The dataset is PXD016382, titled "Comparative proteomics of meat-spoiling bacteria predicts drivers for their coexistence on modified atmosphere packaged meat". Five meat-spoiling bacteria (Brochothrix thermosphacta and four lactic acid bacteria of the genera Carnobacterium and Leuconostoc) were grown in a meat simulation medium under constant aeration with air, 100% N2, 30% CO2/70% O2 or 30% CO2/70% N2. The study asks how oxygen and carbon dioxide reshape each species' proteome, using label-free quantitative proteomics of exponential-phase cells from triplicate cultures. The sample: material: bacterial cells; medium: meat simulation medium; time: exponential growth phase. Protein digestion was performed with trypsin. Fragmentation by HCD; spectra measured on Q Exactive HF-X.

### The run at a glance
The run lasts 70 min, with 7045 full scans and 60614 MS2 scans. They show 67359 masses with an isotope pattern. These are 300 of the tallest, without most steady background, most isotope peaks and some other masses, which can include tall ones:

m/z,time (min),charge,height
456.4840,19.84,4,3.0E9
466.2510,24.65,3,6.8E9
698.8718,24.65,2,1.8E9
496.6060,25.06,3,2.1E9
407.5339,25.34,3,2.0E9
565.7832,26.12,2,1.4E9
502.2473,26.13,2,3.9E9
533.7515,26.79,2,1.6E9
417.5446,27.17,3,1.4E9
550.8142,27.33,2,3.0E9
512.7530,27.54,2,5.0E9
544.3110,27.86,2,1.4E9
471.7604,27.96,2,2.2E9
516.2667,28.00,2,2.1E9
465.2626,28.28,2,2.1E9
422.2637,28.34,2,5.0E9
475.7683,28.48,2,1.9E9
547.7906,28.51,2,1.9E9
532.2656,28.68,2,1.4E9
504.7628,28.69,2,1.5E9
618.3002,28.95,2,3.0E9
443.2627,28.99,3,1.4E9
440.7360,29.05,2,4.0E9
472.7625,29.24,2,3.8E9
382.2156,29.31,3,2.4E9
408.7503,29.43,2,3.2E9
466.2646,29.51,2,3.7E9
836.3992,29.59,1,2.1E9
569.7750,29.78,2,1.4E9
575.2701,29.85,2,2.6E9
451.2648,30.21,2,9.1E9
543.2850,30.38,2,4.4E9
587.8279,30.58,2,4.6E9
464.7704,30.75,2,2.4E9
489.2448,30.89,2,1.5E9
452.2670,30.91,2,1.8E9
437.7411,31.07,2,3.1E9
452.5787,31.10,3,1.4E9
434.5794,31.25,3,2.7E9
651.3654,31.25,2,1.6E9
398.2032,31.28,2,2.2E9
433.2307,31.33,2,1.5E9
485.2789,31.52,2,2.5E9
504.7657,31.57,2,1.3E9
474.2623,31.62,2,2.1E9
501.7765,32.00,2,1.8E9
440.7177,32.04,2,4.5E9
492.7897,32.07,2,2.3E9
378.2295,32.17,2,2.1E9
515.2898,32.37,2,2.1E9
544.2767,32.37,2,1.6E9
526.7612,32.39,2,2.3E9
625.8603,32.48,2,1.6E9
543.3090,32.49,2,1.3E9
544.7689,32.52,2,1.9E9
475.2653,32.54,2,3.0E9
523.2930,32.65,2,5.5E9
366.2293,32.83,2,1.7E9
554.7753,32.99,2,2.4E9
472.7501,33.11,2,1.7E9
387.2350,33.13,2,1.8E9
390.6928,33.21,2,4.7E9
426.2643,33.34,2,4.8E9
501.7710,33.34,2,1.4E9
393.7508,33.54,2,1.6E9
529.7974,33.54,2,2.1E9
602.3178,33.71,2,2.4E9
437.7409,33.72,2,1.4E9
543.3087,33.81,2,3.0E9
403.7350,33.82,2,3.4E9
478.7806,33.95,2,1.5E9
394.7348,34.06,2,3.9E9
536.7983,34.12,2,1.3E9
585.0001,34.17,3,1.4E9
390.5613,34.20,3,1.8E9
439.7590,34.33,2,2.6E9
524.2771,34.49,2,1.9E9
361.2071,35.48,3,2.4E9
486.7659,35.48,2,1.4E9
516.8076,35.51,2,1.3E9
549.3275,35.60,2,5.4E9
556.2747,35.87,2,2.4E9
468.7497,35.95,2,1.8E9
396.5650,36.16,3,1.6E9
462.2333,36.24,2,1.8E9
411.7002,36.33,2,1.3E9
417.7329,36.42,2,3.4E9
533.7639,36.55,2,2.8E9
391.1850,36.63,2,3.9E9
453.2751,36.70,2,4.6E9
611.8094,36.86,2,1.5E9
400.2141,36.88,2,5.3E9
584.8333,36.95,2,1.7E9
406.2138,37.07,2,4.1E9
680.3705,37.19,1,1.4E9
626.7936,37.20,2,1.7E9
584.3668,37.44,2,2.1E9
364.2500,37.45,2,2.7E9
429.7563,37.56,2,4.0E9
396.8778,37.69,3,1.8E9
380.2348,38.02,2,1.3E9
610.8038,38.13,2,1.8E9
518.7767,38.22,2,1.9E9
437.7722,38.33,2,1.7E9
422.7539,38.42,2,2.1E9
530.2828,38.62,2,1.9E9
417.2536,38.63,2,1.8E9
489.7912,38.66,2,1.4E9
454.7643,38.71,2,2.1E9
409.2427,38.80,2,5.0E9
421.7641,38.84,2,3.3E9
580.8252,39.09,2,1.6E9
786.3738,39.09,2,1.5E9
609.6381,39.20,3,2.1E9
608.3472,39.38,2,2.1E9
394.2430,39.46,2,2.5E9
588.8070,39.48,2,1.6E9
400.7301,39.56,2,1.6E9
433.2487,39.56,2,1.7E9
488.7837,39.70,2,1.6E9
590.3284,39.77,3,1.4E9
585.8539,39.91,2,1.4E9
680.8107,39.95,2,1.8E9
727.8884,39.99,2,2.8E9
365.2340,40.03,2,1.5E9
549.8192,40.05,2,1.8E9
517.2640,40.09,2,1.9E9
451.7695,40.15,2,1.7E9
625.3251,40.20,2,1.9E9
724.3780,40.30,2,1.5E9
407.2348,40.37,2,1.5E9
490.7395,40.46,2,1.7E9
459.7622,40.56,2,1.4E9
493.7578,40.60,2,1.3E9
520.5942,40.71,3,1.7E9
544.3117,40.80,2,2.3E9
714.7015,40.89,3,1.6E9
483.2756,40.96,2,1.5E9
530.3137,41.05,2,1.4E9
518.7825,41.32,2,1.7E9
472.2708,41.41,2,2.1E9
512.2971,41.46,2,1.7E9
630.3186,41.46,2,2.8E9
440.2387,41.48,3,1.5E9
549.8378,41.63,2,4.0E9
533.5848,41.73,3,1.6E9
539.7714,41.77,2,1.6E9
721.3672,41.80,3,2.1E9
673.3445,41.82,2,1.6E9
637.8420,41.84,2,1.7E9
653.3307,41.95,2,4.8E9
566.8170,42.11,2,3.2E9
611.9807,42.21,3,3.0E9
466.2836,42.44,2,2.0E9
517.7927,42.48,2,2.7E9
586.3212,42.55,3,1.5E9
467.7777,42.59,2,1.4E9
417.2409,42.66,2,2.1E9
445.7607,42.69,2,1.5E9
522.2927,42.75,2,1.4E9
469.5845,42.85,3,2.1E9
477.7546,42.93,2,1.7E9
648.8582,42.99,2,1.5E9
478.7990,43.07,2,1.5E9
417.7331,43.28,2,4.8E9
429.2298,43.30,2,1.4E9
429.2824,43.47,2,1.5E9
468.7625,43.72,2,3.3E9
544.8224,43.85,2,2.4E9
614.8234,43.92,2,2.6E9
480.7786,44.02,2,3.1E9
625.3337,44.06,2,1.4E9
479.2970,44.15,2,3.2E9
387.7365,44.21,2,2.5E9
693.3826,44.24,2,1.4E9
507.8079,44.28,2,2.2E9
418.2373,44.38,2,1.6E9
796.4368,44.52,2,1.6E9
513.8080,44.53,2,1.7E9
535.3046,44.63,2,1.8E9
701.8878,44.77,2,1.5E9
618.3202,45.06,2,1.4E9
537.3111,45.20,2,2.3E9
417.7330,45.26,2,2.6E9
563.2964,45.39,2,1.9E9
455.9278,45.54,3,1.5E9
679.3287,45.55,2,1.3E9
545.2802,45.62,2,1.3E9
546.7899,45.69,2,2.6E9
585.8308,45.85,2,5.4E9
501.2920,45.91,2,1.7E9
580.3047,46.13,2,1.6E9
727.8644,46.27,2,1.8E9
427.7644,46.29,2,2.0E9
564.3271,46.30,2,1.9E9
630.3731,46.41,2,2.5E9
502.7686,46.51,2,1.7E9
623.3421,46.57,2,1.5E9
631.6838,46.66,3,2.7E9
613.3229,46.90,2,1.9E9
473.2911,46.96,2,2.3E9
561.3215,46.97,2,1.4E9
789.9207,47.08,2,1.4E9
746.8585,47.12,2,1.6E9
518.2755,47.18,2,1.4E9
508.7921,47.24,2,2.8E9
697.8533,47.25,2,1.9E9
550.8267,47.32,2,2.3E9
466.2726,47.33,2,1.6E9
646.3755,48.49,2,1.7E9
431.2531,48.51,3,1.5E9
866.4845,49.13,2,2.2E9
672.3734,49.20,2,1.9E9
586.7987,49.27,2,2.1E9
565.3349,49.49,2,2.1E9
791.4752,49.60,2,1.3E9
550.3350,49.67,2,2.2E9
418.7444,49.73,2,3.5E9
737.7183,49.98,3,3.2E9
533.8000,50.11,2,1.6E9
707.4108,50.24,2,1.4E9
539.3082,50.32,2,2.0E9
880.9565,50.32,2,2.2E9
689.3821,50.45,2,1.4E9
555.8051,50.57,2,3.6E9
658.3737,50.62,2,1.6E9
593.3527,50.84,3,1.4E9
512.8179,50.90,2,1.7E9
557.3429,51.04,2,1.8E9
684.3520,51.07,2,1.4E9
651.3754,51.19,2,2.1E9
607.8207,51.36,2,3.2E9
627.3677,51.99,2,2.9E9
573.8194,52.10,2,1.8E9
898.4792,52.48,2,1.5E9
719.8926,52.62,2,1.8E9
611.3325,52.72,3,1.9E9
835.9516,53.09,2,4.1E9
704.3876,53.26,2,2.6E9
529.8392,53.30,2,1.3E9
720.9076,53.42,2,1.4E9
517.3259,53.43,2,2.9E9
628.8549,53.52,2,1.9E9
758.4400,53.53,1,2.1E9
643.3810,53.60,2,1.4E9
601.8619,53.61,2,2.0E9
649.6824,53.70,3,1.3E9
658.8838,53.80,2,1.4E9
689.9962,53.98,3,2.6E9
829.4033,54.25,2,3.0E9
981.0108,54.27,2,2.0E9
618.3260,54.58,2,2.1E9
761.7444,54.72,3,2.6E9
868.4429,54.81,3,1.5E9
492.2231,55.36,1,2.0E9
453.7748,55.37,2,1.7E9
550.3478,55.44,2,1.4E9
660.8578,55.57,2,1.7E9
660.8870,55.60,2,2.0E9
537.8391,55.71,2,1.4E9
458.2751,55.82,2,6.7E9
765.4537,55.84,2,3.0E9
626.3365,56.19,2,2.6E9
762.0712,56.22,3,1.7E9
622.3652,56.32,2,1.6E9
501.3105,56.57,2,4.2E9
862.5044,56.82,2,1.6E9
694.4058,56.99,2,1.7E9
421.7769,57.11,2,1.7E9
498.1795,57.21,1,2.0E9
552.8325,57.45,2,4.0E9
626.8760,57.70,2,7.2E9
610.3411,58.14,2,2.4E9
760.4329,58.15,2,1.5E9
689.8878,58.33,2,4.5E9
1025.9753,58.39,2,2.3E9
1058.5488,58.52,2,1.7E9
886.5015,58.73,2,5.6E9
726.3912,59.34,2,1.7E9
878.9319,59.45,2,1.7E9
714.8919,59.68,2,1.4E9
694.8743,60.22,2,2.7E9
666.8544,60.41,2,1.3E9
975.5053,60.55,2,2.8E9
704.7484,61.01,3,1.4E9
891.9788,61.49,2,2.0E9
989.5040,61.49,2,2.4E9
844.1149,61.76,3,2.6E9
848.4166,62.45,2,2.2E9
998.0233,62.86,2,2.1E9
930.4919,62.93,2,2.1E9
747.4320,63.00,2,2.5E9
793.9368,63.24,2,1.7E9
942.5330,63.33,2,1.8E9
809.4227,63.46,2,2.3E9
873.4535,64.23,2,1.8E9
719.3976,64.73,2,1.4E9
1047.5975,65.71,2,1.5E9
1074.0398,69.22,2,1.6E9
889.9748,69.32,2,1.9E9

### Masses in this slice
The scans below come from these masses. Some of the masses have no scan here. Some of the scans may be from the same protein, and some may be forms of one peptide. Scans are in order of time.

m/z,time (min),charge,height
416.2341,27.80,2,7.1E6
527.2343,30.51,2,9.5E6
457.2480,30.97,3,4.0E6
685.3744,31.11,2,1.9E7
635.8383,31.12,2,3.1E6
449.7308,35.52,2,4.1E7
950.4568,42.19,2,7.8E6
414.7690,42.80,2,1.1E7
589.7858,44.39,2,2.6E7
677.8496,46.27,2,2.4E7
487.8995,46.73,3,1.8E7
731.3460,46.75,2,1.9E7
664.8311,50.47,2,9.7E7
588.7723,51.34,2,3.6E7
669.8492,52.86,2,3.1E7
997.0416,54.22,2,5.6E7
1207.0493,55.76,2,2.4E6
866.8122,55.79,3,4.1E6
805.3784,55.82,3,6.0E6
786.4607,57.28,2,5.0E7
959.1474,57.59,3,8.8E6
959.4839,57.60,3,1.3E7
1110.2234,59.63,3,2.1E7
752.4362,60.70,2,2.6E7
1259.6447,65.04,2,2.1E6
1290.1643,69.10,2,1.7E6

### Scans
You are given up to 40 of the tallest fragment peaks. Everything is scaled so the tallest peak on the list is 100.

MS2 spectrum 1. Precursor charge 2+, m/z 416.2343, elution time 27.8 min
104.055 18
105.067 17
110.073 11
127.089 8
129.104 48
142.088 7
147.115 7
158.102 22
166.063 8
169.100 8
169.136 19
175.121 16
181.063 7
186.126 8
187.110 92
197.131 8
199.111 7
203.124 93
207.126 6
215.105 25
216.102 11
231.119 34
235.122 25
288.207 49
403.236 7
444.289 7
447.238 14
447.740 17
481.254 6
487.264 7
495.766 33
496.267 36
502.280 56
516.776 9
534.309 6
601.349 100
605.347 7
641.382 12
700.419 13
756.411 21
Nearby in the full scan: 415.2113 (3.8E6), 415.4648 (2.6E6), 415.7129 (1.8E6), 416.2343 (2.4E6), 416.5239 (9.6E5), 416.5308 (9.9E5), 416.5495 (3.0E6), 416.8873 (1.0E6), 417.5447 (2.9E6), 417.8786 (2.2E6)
Fragment assignments: y1 +R at 175.121, y5 at 502.280, y6 +V at 601.349, y7 +V at 700.419, b2 +MV at 231.119, a2 at 203.124, immonium M at 104.055
Plausible peptides:
1. MVVGAQAR [0.98]
Source protein: Dihydrolipoyl dehydrogenase (lpdA, A0A9Q3SX61)

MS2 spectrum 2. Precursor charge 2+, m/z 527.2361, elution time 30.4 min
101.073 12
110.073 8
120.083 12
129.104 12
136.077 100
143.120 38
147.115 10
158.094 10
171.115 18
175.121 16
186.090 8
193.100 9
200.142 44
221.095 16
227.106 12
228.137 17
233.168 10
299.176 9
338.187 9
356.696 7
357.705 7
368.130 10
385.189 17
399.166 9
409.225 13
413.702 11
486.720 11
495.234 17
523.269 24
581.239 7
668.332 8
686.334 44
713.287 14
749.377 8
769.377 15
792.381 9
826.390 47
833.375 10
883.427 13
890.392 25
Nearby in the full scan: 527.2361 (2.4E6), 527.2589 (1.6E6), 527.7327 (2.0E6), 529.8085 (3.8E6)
Fragment assignments: y1 +R at 175.121, y2 +Y at 338.187, y3 +A at 409.225, y4 +N at 523.269, y5 +Y at 686.334, y6 +M[Oxidation] at 833.375, y7 +G at 890.392, b2 +YG at 221.095, b3 +M[Oxidation] at 368.130, y1-NH3 at 158.094, y6-CH4SO at 769.377, y7-CH4SO at 826.390, b5-CH4SO at 581.239, a2 at 193.100, precursor-CH4SO^2 at 495.234, int NA at 186.090, immonium Y at 136.077
Plausible peptides:
1. YGM[Oxidation]YNAYR [0.99]
Source protein: Ribonucleoside-diphosphate reductase (nrdE, A0A9Q3XV17)

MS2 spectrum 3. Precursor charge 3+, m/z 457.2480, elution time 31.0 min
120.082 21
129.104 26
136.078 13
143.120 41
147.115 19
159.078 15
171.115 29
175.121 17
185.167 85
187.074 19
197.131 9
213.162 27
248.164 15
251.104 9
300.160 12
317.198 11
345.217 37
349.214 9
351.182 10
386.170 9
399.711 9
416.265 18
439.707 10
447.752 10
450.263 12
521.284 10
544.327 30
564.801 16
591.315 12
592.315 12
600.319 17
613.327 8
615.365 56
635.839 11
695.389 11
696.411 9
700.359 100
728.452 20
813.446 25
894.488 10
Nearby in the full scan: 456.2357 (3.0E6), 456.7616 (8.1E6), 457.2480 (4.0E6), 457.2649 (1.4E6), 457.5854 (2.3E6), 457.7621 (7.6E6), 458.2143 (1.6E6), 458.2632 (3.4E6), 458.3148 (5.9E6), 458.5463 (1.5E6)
Fragment assignments: y1 +K at 147.115, y2 +T at 248.164, y3 +P at 345.217, y6 +HNV at 695.389, y8 +AQ at 894.488, y8^2 at 447.752, y9^2 +F at 521.284, y10^2 +S at 564.801, y11^2 +A at 600.319, y12^2 +A at 635.839, b2 +VA at 171.115, y1-H2O at 129.104, y11-H2O^2 at 591.315, a2 at 143.120, int HNV at 351.182, immonium F at 120.082
Plausible peptides:
1. VAASFAQHNVPTK [0.90]
Source protein: Ribonucleoside-diphosphate reductase (nrdE, A0A9Q3XV17)
Likely also present: GEIAQVAAR, charge 2, m/z 457.76; its peaks: y1 at 175.121, b2 at 187.074, b3 at 300.160, y3 at 317.198, y4 at 416.265, y5 at 544.327, y6 at 615.365, y7 at 728.452

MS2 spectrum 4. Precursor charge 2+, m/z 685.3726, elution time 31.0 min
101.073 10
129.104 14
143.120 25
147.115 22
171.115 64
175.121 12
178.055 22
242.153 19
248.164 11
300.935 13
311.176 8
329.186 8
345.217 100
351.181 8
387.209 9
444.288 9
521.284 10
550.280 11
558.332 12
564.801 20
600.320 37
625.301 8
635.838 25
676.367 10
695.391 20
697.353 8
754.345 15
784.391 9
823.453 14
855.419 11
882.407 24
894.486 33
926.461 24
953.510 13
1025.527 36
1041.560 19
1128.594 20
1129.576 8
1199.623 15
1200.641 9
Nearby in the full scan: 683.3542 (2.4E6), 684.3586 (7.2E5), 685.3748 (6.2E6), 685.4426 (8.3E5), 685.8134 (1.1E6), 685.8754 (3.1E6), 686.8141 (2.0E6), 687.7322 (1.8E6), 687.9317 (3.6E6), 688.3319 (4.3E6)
Same neutral mass as scan 3, in a different charge state and at about the same time. The peaks in common include scan 3's y2, y3, y6, y8, y9^2, y10^2, y11^2 and y12^2.
Fragment assignments: y1 +K at 147.115, y2 +T at 248.164, y3 +P at 345.217, y4 +V at 444.288, y5 +N at 558.332, y6 +H at 695.391, y7 +Q at 823.453, y8 +A at 894.486, y9 +F at 1041.560, y9^2 at 521.284, y10 +S at 1128.594, y10^2 at 564.801, y11 +A at 1199.623, y11^2 at 600.320, y12^2 +A at 635.838, b2 +VA at 171.115, b3 +A at 242.153, b4 +S at 329.186, b9 at 926.461, b10 +V at 1025.527, y1-H2O at 129.104, b4-H2O at 311.176, a2 at 143.120, precursor-H2O^2 at 676.367, int HNV at 351.181, immonium Q at 101.073
Plausible peptides:
1. VAASFAQHNVPTK [0.99]
Source protein: Ribonucleoside-diphosphate reductase (nrdE, A0A9Q3XV17)

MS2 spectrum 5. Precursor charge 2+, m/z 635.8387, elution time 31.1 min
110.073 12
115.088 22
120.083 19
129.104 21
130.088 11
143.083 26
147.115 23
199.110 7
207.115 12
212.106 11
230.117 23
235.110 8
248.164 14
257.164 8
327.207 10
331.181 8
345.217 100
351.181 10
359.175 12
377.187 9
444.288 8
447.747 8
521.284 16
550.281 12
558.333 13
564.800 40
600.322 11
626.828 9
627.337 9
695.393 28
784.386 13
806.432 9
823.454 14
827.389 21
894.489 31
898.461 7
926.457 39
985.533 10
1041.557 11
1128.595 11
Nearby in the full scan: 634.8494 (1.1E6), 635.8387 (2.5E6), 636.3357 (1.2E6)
Against scan 3, the neutral mass is about 99.06 Da lighter. The peaks in common include scan 3's y2, y3, y6, y8, y8^2, y9^2, y10^2 and y11^2.
Fragment assignments: y1 +K at 147.115, y2 +T at 248.164, y3 +P at 345.217, y4 +V at 444.288, y5 +N at 558.333, y6 +H at 695.393, y7 +Q at 823.454, y8 +A at 894.489, y8^2 at 447.747, y9 +F at 1041.557, y9^2 at 521.284, y10 +S at 1128.595, y10^2 at 564.800, y11^2 +A at 600.322, b2 +AA at 143.083, b3 +S at 230.117, b4 +F at 377.187, b8 at 827.389, b9 +V at 926.457, y1-H2O at 129.104, y1-NH3 at 130.088, y3-H2O at 327.207, y7-NH3 at 806.432, b3-H2O at 212.106, b4-H2O at 359.175, a2 at 115.088, a9 at 898.461, precursor-H2O^2 at 626.828, int PT at 199.110, int SF-CO at 207.115, int SF at 235.110, int HNV at 351.181, immonium H at 110.073, immonium F at 120.083
Plausible peptides:
1. AASFAQHNVPTK [0.99]
Source protein: Ribonucleoside-diphosphate reductase (nrdE, A0A9Q3XV17)

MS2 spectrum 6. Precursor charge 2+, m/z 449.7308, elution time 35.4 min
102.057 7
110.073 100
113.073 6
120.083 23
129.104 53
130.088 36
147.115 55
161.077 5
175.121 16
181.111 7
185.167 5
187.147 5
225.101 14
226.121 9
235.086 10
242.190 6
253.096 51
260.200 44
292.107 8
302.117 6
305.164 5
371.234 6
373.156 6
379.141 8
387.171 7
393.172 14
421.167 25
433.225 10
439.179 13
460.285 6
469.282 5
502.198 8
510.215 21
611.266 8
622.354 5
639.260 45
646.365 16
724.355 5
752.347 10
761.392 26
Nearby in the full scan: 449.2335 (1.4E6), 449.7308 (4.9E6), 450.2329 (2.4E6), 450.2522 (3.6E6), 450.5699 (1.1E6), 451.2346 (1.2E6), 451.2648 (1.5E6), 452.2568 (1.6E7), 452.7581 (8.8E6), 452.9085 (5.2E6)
Fragment assignments: y1 +K at 147.115, y2 +L at 260.200, y4 +AE at 460.285, y5 +W at 646.365, y6 +D at 761.392, b2 +HD at 253.096, b3 +W at 439.179, b4 +A at 510.215, b5 +E at 639.260, b6 +L at 752.347, y1-H2O at 129.104, y1-NH3 at 130.088, y2-H2O at 242.190, y3-H2O at 371.234, b2-H2O at 235.086, b3-H2O at 421.167, a2 at 225.101, a5 at 611.266, a6 at 724.355, int DW at 302.117, int DWA at 373.156, int WAE at 387.171, int DWAE at 502.198, immonium E at 102.057, immonium H at 110.073
Plausible peptides:
1. HDWAELK [0.99]
Source protein: Ribonucleoside-diphosphate reductase (nrdE, A0A9Q3XV17)

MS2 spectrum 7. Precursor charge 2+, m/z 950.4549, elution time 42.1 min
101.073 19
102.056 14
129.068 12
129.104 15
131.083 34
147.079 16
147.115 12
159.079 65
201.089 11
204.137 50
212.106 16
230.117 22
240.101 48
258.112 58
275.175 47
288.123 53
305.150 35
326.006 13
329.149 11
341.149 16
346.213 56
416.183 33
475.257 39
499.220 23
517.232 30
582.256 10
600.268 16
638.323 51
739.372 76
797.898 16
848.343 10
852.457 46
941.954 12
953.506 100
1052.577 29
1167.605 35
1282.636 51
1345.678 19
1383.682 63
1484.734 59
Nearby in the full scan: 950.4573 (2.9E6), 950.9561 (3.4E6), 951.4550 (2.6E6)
Fragment assignments: y1 +K at 147.115, y2 +G at 204.137, y3 +A at 275.175, y4 +A at 346.213, y5 +E at 475.257, y6 +Y at 638.323, y7 +T at 739.372, y8 +L at 852.457, y9 +T at 953.506, y10 +V at 1052.577, y11 +D at 1167.605, y12 +D at 1282.636, y13 +T at 1383.682, y14 +T at 1484.734, b2 +SA at 159.079, b3 +E at 288.123, b4 +Q at 416.183, b5 +T at 517.232, b8 +TDD at 848.343, y1-H2O at 129.104, y15-H2O^2 at 797.898, b5-H2O at 499.220, b6-H2O at 600.268, a2 at 131.083, int AG at 129.068, int AE at 201.089, int QT-H2O at 212.106, int QT at 230.117, int EQ-H2O at 240.101, int EQ at 258.112, int AEQ at 329.149, immonium Q at 101.073, immonium E at 102.056
Plausible peptides:
1. SAEQTTDDVTLTYEAAGK [0.99]
Source protein: Dihydrolipoyl dehydrogenase (lpdA, A0A9Q3SX61)

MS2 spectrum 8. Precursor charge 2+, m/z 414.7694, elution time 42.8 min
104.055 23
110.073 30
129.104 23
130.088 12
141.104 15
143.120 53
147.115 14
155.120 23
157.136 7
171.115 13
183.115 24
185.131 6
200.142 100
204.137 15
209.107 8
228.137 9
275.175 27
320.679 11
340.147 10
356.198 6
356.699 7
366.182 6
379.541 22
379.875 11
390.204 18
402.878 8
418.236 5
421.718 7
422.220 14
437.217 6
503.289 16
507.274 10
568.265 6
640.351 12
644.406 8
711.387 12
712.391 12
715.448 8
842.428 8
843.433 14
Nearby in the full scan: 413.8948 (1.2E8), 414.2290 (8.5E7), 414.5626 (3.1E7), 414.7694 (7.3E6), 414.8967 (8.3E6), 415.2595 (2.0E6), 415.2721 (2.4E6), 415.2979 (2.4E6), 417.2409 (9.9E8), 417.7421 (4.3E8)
Fragment assignments: y1 +K at 147.115, y4 +AAE at 418.236, y6 +LL at 644.406, y7 +A at 715.448, b2 +IA at 185.131, y1-H2O at 129.104, y1-NH3 at 130.088, a2 at 157.136
Plausible peptides:
1. IALLAAEK [0.90]
Source protein: Hydroxyethylthiazole kinase (thiM, A0ABM9V7E1)

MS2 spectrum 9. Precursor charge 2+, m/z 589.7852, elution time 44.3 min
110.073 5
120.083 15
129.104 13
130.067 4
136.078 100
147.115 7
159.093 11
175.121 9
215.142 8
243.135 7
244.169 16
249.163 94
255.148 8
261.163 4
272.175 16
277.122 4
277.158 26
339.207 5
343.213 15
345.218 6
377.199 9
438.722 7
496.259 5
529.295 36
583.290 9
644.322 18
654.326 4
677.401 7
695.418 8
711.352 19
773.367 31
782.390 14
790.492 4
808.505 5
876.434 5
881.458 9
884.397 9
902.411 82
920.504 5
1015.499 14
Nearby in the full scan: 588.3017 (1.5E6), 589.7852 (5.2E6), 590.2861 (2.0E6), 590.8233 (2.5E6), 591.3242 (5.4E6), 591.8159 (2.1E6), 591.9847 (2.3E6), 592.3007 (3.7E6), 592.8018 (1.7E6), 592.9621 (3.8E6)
Fragment assignments: y1 +R at 175.121, y2 +P at 272.175, y3 +A at 343.213, y4 +W at 529.295, y5 +D at 644.322, y6 +E at 773.367, y7 +E at 902.411, y8 +L at 1015.499, b2 +YL at 277.158, y2-NH3 at 255.148, y7-H2O at 884.397, a2 at 249.163, int LE-CO at 215.142, int LE at 243.135, immonium Y at 136.078, immonium W at 159.093
Plausible peptides:
1. YLEEDWAPR [0.99]
Source protein: Ribonucleoside-diphosphate reductase (nrdE, A0A9Q3XV17)

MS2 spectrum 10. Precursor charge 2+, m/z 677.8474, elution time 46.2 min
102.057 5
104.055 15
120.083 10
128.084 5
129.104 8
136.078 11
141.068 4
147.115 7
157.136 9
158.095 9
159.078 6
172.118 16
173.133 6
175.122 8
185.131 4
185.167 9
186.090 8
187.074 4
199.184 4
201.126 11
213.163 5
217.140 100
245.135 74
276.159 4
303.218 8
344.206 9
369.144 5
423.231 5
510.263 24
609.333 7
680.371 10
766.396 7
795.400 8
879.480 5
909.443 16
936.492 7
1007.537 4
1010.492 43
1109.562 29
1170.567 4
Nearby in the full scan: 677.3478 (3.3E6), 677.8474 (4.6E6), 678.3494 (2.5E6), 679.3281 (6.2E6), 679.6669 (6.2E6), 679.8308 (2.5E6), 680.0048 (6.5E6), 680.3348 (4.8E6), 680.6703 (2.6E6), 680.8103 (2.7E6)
Fragment assignments: y1 +K at 147.115, y2 +E at 276.159, y3 +F at 423.231, y4 +S at 510.263, y5 +V at 609.333, y6 +A at 680.371, y7 +D at 795.400, y8 +N at 909.443, y9 +T at 1010.492, y10 +V at 1109.562, b2 +ML at 245.135, b3 +V at 344.206, y1-H2O at 129.104, a2 at 217.140, int DA-CO at 159.078, int VT-CO at 173.133, int LV-CO at 185.167, int DA at 187.074, int VT at 201.126, int LV at 213.163, immonium E at 102.057, immonium M at 104.055, immonium F at 120.083
Plausible peptides:
1. MLVTNDAVSFEK as its M+1 isotope [0.90]
Source protein: Sucrose-6-phosphate hydrolase (C122C_0333, A0ABM9V1S7)

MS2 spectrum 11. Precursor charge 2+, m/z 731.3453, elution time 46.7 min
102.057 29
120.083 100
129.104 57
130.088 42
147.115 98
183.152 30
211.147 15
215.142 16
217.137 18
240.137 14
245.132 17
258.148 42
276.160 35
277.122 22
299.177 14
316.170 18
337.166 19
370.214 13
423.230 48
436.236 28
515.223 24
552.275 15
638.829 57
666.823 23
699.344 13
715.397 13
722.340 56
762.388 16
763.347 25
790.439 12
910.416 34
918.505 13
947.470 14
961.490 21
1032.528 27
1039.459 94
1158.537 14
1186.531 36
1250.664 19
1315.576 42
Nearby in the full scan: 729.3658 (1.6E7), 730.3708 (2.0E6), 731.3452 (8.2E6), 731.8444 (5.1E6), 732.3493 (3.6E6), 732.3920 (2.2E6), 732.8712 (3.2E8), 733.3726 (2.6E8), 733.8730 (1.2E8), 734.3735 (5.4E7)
Fragment assignments: y1 +K at 147.115, y2 +E at 276.160, y3 +F at 423.230, y4 +E at 552.275, y5 +F at 699.344, y7 +TF at 947.470, y10^2 +RND at 666.823, b4 at 515.223, b6 +TF at 763.347, b7 +F at 910.416, b8 +E at 1039.459, b9 +F at 1186.531, b10 +E at 1315.576, y1-H2O at 129.104, y1-NH3 at 130.088, y2-H2O at 258.148, a1 at 102.057, a9 at 1158.537, precursor-H2O^2 at 722.340, int FE at 277.122, immonium F at 120.083
Plausible peptides:
1. ERNDTFFEFEK [0.99]
Source protein: Ribonucleoside-diphosphate reductase (nrdE, A0A9Q3XV17)

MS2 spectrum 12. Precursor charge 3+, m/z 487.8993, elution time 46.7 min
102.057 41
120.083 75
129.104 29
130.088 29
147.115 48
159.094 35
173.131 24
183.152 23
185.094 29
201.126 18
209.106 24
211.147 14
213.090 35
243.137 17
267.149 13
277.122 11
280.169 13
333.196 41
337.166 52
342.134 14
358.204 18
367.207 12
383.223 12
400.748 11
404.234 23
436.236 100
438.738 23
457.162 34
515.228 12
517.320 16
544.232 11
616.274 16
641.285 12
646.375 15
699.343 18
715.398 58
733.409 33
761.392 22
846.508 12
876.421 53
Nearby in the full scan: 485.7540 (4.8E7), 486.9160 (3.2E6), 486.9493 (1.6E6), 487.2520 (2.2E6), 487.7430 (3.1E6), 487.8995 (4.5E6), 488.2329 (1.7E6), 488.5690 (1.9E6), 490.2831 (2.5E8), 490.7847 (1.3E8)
Same neutral mass as scan 11, in a different charge state and at about the same time. The peaks in common include that scan's b4, y1 and y5.
Fragment assignments: y1 +K at 147.115, y5 at 699.343, b4 at 515.228, b5 +T at 616.274, y1-H2O at 129.104, y1-NH3 at 130.088, a1 at 102.057, immonium F at 120.083
Plausible peptides:
1. ERNDTFFEFEK [0.90]
Source protein: Ribonucleoside-diphosphate reductase (nrdE, A0A9Q3XV17)

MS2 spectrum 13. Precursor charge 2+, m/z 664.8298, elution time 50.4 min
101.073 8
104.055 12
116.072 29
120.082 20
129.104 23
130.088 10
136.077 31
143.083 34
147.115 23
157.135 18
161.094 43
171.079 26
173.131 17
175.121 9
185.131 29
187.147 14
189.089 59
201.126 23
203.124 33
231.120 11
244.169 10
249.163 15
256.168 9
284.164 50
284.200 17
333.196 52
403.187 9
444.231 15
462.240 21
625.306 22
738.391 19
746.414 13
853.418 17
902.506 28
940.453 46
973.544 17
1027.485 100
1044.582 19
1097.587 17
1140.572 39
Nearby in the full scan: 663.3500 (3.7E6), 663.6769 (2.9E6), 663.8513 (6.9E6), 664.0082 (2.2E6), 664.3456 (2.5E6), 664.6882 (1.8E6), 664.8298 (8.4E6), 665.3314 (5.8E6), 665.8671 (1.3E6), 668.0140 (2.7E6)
Fragment assignments: y1 +K at 147.115, y2 +W at 333.196, y3 +E at 462.240, y4 +Y at 625.306, y5 +L at 738.391, y6 +D at 853.418, y7 +S at 940.453, y8 +S at 1027.485, y9 +L at 1140.572, b2 +ST at 189.089, y1-H2O at 129.104, y1-NH3 at 130.088, y3-H2O at 444.231, b2-H2O at 171.079, b3-H2O at 284.164, a2 at 161.094, int LS-CO at 173.131, int LS at 201.126, int LSSD at 403.187, immonium Y at 136.077
Plausible peptides:
1. STLSSDLYEWK [0.99]
Source protein: Ribonucleoside-diphosphate reductase (nrdE, A0A9Q3XV17)
Likely also present: AIVAAGVEEVTIR, charge 2, m/z 664.39; its peaks: y1 at 175.121, b2 at 185.131, b3 at 284.200, y6 at 746.414, y8 at 902.506, y9 at 973.544, y10 at 1044.582

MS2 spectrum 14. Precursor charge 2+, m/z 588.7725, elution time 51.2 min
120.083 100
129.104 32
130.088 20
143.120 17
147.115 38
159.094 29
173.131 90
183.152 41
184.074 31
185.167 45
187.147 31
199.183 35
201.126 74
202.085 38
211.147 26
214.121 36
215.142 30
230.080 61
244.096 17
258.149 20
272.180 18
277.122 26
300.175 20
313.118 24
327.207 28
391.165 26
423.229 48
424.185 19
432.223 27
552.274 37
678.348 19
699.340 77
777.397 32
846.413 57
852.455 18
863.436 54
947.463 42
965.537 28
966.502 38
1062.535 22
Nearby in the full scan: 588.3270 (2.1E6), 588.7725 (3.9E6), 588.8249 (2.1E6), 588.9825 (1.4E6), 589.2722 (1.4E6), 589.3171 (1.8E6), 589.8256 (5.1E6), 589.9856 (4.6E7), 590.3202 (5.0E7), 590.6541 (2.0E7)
Compared with scan 11, the neutral mass is about 285.15 Da lighter. Recurring here: scan 11's y1, y3, y4, y5 and y7. Moved by the same mass: that scan's b4 to 230.080 (b2 here).
Fragment assignments: y1 +K at 147.115, y3 +FE at 423.229, y4 +E at 552.274, y5 +F at 699.340, y6 +F at 846.413, y7 +T at 947.463, b2 +ND at 230.080, y1-H2O at 129.104, y1-NH3 at 130.088, y2-H2O at 258.149, b3-H2O at 313.118, a2 at 202.085, immonium F at 120.083
Plausible peptides:
1. NDTFFEFEK [0.99]
Source protein: Ribonucleoside-diphosphate reductase (nrdE, A0A9Q3XV17)

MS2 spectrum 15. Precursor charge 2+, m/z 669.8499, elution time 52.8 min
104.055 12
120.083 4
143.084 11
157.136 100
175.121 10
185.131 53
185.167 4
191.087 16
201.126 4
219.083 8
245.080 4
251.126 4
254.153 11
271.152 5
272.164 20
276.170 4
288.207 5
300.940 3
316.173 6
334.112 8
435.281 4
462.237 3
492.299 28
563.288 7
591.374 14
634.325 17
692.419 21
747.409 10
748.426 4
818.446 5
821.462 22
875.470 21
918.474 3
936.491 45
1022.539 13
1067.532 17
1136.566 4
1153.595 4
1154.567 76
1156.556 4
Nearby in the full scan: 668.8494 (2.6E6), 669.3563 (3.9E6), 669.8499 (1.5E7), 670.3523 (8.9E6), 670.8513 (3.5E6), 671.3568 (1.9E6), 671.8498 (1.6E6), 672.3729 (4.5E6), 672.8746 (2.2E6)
Fragment assignments: y1 +R at 175.121, y2 +I at 288.207, y3 +F at 435.281, y4 +G at 492.299, y5 +V at 591.374, y6 +T at 692.419, y7 +E at 821.462, y8 +D at 936.491, y9 +M at 1067.532, y10 +S at 1154.567, y11^2 +I at 634.325, b2 +AI at 185.131, b3 +S at 272.164, y8-H2O at 918.474, b3-H2O at 254.153, a2 at 157.136, int SM-CO at 191.087, int IS at 201.126, int SM at 219.083, int DE at 245.080, int SMD at 334.112, immonium M at 104.055, immonium F at 120.083
Plausible peptides:
1. AISMDETVGFIR [0.99]
Source protein: Dihydrolipoyl dehydrogenase (lpdA, A0A9Q3SX61)
Likely also present: ALMFGAIATGETR, charge 2, m/z 669.36; its peaks: y2 at 276.170, b3 at 316.173, y4 at 462.237, y5 at 563.288, y7 at 747.409, y8 at 818.446, y9 at 875.470, y10 at 1022.539

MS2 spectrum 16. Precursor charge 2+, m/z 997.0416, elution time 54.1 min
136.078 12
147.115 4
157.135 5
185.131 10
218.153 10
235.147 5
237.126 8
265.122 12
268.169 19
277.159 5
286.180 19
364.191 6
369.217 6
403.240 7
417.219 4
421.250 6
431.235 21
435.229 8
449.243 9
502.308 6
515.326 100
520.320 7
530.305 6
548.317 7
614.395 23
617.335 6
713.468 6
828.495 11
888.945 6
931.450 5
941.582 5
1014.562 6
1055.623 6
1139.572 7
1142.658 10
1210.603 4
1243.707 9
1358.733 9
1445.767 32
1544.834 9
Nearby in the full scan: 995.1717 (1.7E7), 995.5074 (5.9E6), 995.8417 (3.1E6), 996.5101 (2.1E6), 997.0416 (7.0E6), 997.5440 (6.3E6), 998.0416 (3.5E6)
Fragment assignments: y1 +K at 147.115, y2 +A at 218.153, y5 +PSI at 515.326, y6 +V at 614.395, y7 +V at 713.468, y8 +D at 828.495, y9 +L at 941.582, y10 +N at 1055.623, y11 +S at 1142.658, y12 +T at 1243.707, y13 +D at 1358.733, y14 +S at 1445.767, y15 +V at 1544.834, b2 +AL at 185.131, b3 +T at 286.180, b4 +Y at 449.243, b5 +V at 548.317, b3-H2O at 268.169, b4-H2O at 431.235, b5-H2O at 530.305, b6-H2O at 617.335, a2 at 157.135, a4 at 421.250, a5 at 520.320, int TY-CO at 237.126, int TY at 265.122, int TYV at 364.191, int PSIA at 369.217, immonium Y at 136.078
Plausible peptides:
1. ALTYVSDTSNLDVVPSIAK [0.99]
Source protein: Ribonucleoside-diphosphate reductase (nrdE, A0A9Q3XV17)

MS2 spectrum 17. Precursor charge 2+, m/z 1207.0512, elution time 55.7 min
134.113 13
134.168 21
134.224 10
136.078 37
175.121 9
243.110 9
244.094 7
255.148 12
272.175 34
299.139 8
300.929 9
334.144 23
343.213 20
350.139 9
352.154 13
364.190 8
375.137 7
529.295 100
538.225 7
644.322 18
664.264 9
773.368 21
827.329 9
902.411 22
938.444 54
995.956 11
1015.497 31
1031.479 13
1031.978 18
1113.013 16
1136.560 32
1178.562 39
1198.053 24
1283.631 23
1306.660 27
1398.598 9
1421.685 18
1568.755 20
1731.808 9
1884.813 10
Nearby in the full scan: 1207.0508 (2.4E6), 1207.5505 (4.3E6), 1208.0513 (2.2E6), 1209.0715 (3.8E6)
Compared with scan 9, the neutral mass is about 1234.53 Da heavier. Recurring here: scan 9's y1, y2, y3, y4, y5, y6, y7 and y8.
Fragment assignments: y1 +R at 175.121, y2 +P at 272.175, y3 +A at 343.213, y4 +W at 529.295, y5 +D at 644.322, y6 +E at 773.368, y7 +E at 902.411, y8 +L at 1015.497, y9 +Y at 1178.562, y10 +K at 1306.660, y11 +D at 1421.685, y12 +F at 1568.755, y13 +Y at 1731.808, y15^2 +GS at 938.444, y16^2 +D at 995.956, y17^2 +A at 1031.479, y18^2 +Y at 1113.013, b3 +STY at 352.154, b5 +AD at 538.225, b12 at 1398.598, b16 at 1884.813, y2-NH3 at 255.148, b3-H2O at 334.144, b7-H2O at 664.264, b8-H2O at 827.329, precursor-H2O^2 at 1198.053, int ADG at 244.094, int YAD at 350.139, immonium Y at 136.078, y17^2 iso1 at 1031.978
Plausible peptides:
1. STYADGSYFDKYLEEDWAPR [0.99]
Source protein: Ribonucleoside-diphosphate reductase (nrdE, A0A9Q3XV17)

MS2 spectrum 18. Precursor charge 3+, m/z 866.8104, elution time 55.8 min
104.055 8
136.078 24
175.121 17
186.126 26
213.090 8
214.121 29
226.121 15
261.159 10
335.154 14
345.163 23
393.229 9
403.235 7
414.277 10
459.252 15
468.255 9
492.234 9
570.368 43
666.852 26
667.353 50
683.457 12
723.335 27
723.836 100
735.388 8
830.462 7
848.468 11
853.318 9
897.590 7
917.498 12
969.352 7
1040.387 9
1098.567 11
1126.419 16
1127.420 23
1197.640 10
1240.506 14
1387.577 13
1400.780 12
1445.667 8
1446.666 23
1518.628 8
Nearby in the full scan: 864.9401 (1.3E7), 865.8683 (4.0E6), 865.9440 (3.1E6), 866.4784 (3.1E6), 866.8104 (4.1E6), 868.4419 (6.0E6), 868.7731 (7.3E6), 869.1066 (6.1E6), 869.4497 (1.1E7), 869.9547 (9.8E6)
Fragment assignments: y2 +NK at 261.159, y5 +PIV at 570.368, y6 +L at 683.457, y8 +TL at 897.590, y13 at 1400.780, b4 at 393.229, b8 at 735.388, b9 +I at 848.468, b10^2 +S at 468.255, b11 +Y at 1098.567, b12 +V at 1197.640, b9-H2O at 830.462, b10-H2O at 917.498, b10-H2O^2 at 459.252, immonium Y at 136.078
Plausible peptides:
1. HAIAPTGSISYVN[Deamidated]DTTATLLPIVNK as its M+1 isotope [0.90]
Source protein: Ribonucleoside-diphosphate reductase (nrdE, A0A9Q3XV17)

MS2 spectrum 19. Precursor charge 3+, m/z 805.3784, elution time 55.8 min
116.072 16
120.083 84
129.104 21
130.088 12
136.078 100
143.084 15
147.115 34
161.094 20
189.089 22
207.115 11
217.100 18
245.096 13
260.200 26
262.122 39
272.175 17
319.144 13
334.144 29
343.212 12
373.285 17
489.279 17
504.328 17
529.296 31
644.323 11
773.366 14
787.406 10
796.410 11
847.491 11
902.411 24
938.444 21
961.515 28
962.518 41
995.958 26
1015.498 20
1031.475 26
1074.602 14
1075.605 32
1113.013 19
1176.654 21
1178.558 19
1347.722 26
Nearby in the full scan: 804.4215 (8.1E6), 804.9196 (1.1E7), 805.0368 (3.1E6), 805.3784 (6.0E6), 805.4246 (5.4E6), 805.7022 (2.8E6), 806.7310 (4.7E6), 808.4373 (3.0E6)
Fragment assignments: y2 +PR at 272.175, y3 +A at 343.212, y4 +W at 529.296, y5 +D at 644.323, y6 +E at 773.366, y7 +E at 902.411, y8 +L at 1015.498, y9 +Y at 1178.558, y15^2 at 938.444, y16^2 +D at 995.958, y17^2 +A at 1031.475, y18^2 +Y at 1113.013, b2 +ST at 189.089, b3-H2O at 334.144, a2 at 161.094, immonium F at 120.083, immonium Y at 136.078
Plausible peptides:
1. STYADGSYFDKYLEEDWAPR as its M+1 isotope [0.90]
Source protein: Ribonucleoside-diphosphate reductase (nrdE, A0A9Q3XV17)

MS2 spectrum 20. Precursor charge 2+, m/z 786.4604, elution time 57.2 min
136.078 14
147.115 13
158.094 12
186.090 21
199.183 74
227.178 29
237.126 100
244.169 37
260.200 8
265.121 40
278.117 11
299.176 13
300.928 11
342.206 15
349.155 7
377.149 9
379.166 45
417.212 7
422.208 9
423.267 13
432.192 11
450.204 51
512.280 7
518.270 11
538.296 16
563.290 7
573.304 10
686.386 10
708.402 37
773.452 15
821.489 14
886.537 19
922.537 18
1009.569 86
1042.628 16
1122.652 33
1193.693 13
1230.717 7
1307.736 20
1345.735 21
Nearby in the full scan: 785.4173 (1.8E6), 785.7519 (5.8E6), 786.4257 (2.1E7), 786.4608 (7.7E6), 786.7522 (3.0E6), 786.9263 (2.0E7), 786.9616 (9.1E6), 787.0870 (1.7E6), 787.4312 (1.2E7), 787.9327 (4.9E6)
Fragment assignments: y1 +K at 147.115, y2 +P at 244.169, y7 at 773.452, y8 +L at 886.537, y10 +GV at 1042.628, y12 +ST at 1230.717, y13 +D at 1345.735, b2 +II at 227.178, b3 +D at 342.206, b7 at 686.386, b5-H2O at 512.280, a2 at 199.183
Plausible peptides:
1. IIDSTGVLSLTDIPK [0.99]
Source protein: Dihydrolipoyl dehydrogenase (lpdA, A0A9Q3SX61)
Likely also present: TYNAISTIGLDYLK, charge 2, m/z 786.42; its peaks: y2 at 260.200, b2 at 265.121, b3 at 379.166, y3 at 423.267, b4 at 450.204, y4 at 538.296, b5 at 563.290, y6 at 708.402, y7 at 821.489, y8 at 922.537, y9 at 1009.569, y10 at 1122.652, y11 at 1193.693, y12 at 1307.736

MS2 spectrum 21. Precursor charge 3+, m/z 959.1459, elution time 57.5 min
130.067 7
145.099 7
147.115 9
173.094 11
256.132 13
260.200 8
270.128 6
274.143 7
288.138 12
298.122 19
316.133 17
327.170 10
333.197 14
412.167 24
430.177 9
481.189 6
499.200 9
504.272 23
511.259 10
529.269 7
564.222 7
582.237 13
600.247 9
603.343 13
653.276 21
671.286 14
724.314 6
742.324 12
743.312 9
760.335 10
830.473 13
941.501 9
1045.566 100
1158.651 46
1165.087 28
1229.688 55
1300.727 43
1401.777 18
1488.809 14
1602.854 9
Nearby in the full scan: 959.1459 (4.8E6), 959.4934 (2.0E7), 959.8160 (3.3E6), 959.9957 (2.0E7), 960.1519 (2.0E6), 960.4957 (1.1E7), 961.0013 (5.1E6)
Fragment assignments: y1 +K at 147.115, y2 +W at 333.197, y20^2 at 1165.087, b2 +TA at 173.094, b3 +T at 274.143, b3-H2O at 256.132, b4-H2O at 327.170, b6-H2O at 529.269, a2 at 145.099
Plausible peptides:
1. TATATTPFGLTTTGAELDWHQVQDWK [0.60]
Source protein: Dihydrolipoyl dehydrogenase (lpdA, A0A9Q3SX61), if the peptide is right

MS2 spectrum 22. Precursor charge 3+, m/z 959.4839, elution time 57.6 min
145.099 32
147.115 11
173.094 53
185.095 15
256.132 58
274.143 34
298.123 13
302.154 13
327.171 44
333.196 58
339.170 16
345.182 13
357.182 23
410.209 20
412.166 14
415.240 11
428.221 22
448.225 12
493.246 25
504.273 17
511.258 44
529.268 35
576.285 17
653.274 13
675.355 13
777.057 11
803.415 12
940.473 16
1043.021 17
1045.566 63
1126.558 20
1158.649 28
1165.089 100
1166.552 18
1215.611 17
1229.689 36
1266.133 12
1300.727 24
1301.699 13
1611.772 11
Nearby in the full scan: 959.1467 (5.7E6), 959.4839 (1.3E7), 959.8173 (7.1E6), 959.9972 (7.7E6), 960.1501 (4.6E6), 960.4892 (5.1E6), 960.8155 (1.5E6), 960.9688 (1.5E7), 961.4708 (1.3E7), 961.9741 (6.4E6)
Fragment assignments: y1 +K at 147.115, y2 +W at 333.196, y3 +D at 448.225, y4 +Q at 576.285, y5 +V at 675.355, y6 +Q at 803.415, y7 +H at 940.473, y8 +W at 1126.558, y13 at 1611.772, y18^2 at 1043.021, y20^2 +PF at 1165.089, y21^2 +T at 1215.611, y22^2 +T at 1266.133, b2 +TA at 173.094, b3 +T at 274.143, b4 +A at 345.182, b3-H2O at 256.132, b4-H2O at 327.171, b5-H2O at 428.221, b6-H2O at 529.268, a2 at 145.099, int PFG at 302.154, int PFGL at 415.240
Plausible peptides:
1. TATATTPFGLTTTGAELDWHQVQDWK as its M+1 isotope [0.99]
Source protein: Dihydrolipoyl dehydrogenase (lpdA, A0A9Q3SX61)

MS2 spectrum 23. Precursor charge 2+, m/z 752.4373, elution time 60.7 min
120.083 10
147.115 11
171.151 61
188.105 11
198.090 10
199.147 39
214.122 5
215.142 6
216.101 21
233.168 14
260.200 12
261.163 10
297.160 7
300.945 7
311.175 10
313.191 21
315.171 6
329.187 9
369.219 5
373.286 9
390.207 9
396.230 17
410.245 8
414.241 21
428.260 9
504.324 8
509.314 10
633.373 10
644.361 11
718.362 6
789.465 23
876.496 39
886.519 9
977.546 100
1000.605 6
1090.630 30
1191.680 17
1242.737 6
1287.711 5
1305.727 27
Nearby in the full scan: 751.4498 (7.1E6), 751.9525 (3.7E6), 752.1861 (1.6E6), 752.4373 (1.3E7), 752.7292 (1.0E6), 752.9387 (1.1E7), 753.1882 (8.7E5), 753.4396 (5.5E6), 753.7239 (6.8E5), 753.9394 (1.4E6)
Fragment assignments: y1 +K at 147.115, y2 +L at 260.200, y3 +L at 373.286, y4 +M at 504.324, y5 +E at 633.373, y7 +GV at 789.465, y8 +S at 876.496, y9 +T at 977.546, y10 +L at 1090.630, y11 +T at 1191.680, y12 +N at 1305.727, b2 +VV at 199.147, b3 +N at 313.191, b4 +T at 414.241, y12-H2O at 1287.711, y12-H2O^2 at 644.361, b4-H2O at 396.230, b5-H2O at 509.314, a2 at 171.151, int NT-CO at 188.105, int NT-H2O at 198.090, int VN at 214.122, int TL at 215.142, int NT at 216.101, int VNT-H2O at 297.160, int NTL-H2O at 311.175, int VNT at 315.171, int NTL at 329.187, int VNTL at 428.260
Plausible peptides:
1. VVNTLTSGVEMLLK [0.99]
Source protein: Dihydrolipoyl dehydrogenase (lpdA, A0A9Q3SX61)

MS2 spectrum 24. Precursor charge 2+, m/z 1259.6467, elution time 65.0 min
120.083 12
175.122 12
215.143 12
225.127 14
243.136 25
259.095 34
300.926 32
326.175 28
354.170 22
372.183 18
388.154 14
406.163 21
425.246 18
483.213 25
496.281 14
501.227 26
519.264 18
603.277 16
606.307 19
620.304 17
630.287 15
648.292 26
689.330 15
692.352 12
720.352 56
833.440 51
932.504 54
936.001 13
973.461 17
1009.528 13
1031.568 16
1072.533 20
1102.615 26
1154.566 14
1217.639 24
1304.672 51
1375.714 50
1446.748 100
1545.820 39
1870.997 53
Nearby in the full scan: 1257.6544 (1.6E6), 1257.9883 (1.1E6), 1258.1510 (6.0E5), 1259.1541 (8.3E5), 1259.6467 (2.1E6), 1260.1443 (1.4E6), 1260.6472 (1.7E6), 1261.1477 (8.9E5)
Fragment assignments: y1 +R at 175.122, y5 at 606.307, y6 +N at 720.352, y7 +I at 833.440, y8 +V at 932.504, y9 +V at 1031.568, y10 +A at 1102.615, y11 +D at 1217.639, y12 +S at 1304.672, y13 +A at 1375.714, y14 +A at 1446.748, y15 +V at 1545.820, y18 +PDL at 1870.997, y18^2 at 936.001, y19^2 +F at 1009.528, b2 +EL at 243.136, b3 +E at 372.183, b4 +E at 501.227, b5 +F at 648.292, b8 +PDL at 973.461, b9 +V at 1072.533, b2-H2O at 225.127, b3-H2O at 354.170, b4-H2O at 483.213, b5-H2O at 630.287, a2 at 215.143, a5 at 620.304, int EE at 259.095, int PDL at 326.175, int EEF-H2O at 388.154, int EEF at 406.163, int PDLV at 425.246, int PDLVA at 496.281, immonium F at 120.083
Plausible peptides:
1. ELEEFPDLVAASDAVVINSGTWR [0.99]
Source protein: Hydroxyethylthiazole kinase (thiM, A0ABM9V7E1)

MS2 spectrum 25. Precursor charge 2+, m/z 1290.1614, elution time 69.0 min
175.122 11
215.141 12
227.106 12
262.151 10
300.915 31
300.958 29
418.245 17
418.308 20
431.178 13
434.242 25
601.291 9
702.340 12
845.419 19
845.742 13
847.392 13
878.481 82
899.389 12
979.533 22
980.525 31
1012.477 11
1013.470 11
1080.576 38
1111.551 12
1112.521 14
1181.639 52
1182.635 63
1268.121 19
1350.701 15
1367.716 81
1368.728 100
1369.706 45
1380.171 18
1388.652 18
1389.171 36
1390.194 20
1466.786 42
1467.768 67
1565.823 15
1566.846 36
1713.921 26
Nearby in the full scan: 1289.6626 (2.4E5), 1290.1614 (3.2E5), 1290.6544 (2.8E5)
Fragment assignments: nothing assigned
Plausible peptides: no confident match

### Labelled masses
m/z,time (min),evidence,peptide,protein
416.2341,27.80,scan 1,MVVGAQAR,lpdA
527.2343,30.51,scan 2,YGM[Oxidation]YNAYR,nrdE
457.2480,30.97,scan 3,VAASFAQHNVPTK,nrdE
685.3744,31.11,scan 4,VAASFAQHNVPTK,nrdE
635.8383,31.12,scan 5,AASFAQHNVPTK,nrdE
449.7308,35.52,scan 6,HDWAELK,nrdE
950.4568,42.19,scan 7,SAEQTTDDVTLTYEAAGK,lpdA
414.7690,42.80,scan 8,IALLAAEK,thiM
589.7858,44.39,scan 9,YLEEDWAPR,nrdE
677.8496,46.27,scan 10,MLVTNDAVSFEK as its M+1 isotope,Sucrose-6-phosphate hydrolase (A0ABM9V1S7)
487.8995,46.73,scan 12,ERNDTFFEFEK,nrdE
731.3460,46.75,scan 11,ERNDTFFEFEK,nrdE
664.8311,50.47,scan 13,STLSSDLYEWK,nrdE
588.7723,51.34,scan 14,NDTFFEFEK,nrdE
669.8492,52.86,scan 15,AISMDETVGFIR,lpdA
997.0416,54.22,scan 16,ALTYVSDTSNLDVVPSIAK,nrdE
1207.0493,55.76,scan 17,STYADGSYFDKYLEEDWAPR,nrdE
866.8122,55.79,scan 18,HAIAPTGSISYVN[Deamidated]DTTATLLPIVNK as its M+1 isotope,nrdE
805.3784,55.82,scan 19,STYADGSYFDKYLEEDWAPR as its M+1 isotope,nrdE
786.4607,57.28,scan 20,IIDSTGVLSLTDIPK,lpdA
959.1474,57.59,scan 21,TATATTPFGLTTTGAELDWHQVQDWK (uncertain),"lpdA, if the peptide is right"
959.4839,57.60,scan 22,TATATTPFGLTTTGAELDWHQVQDWK as its M+1 isotope,lpdA
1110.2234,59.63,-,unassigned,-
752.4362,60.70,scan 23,VVNTLTSGVEMLLK,lpdA
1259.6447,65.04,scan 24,ELEEFPDLVAASDAVVINSGTWR,thiM
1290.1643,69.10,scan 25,unassigned,-

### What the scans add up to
- Scans 1, 7, 15, 20, 22 and 23: 6 peptides of Dihydrolipoyl dehydrogenase (lpdA, A0A9Q3SX61). These scans cover residues 1-8, 67-92, 96-109, 164-178, 243-260 and 390-401 of its 469 residues. Scan 21 may belong here too.
- Scans 2, 3, 4, 5, 6, 9, 11, 12, 13, 14, 16, 17, 18 and 19: 11 peptides of Ribonucleoside-diphosphate reductase (nrdE, A0A9Q3XV17). These scans cover residues 437-455, 511-541, 545-564, 570-602 and 663-673 of its 723 residues.
- Scans 8 and 24: 2 peptides of Hydroxyethylthiazole kinase (thiM, A0ABM9V7E1). These scans cover residues 41-63 and 143-150 of its 258 residues.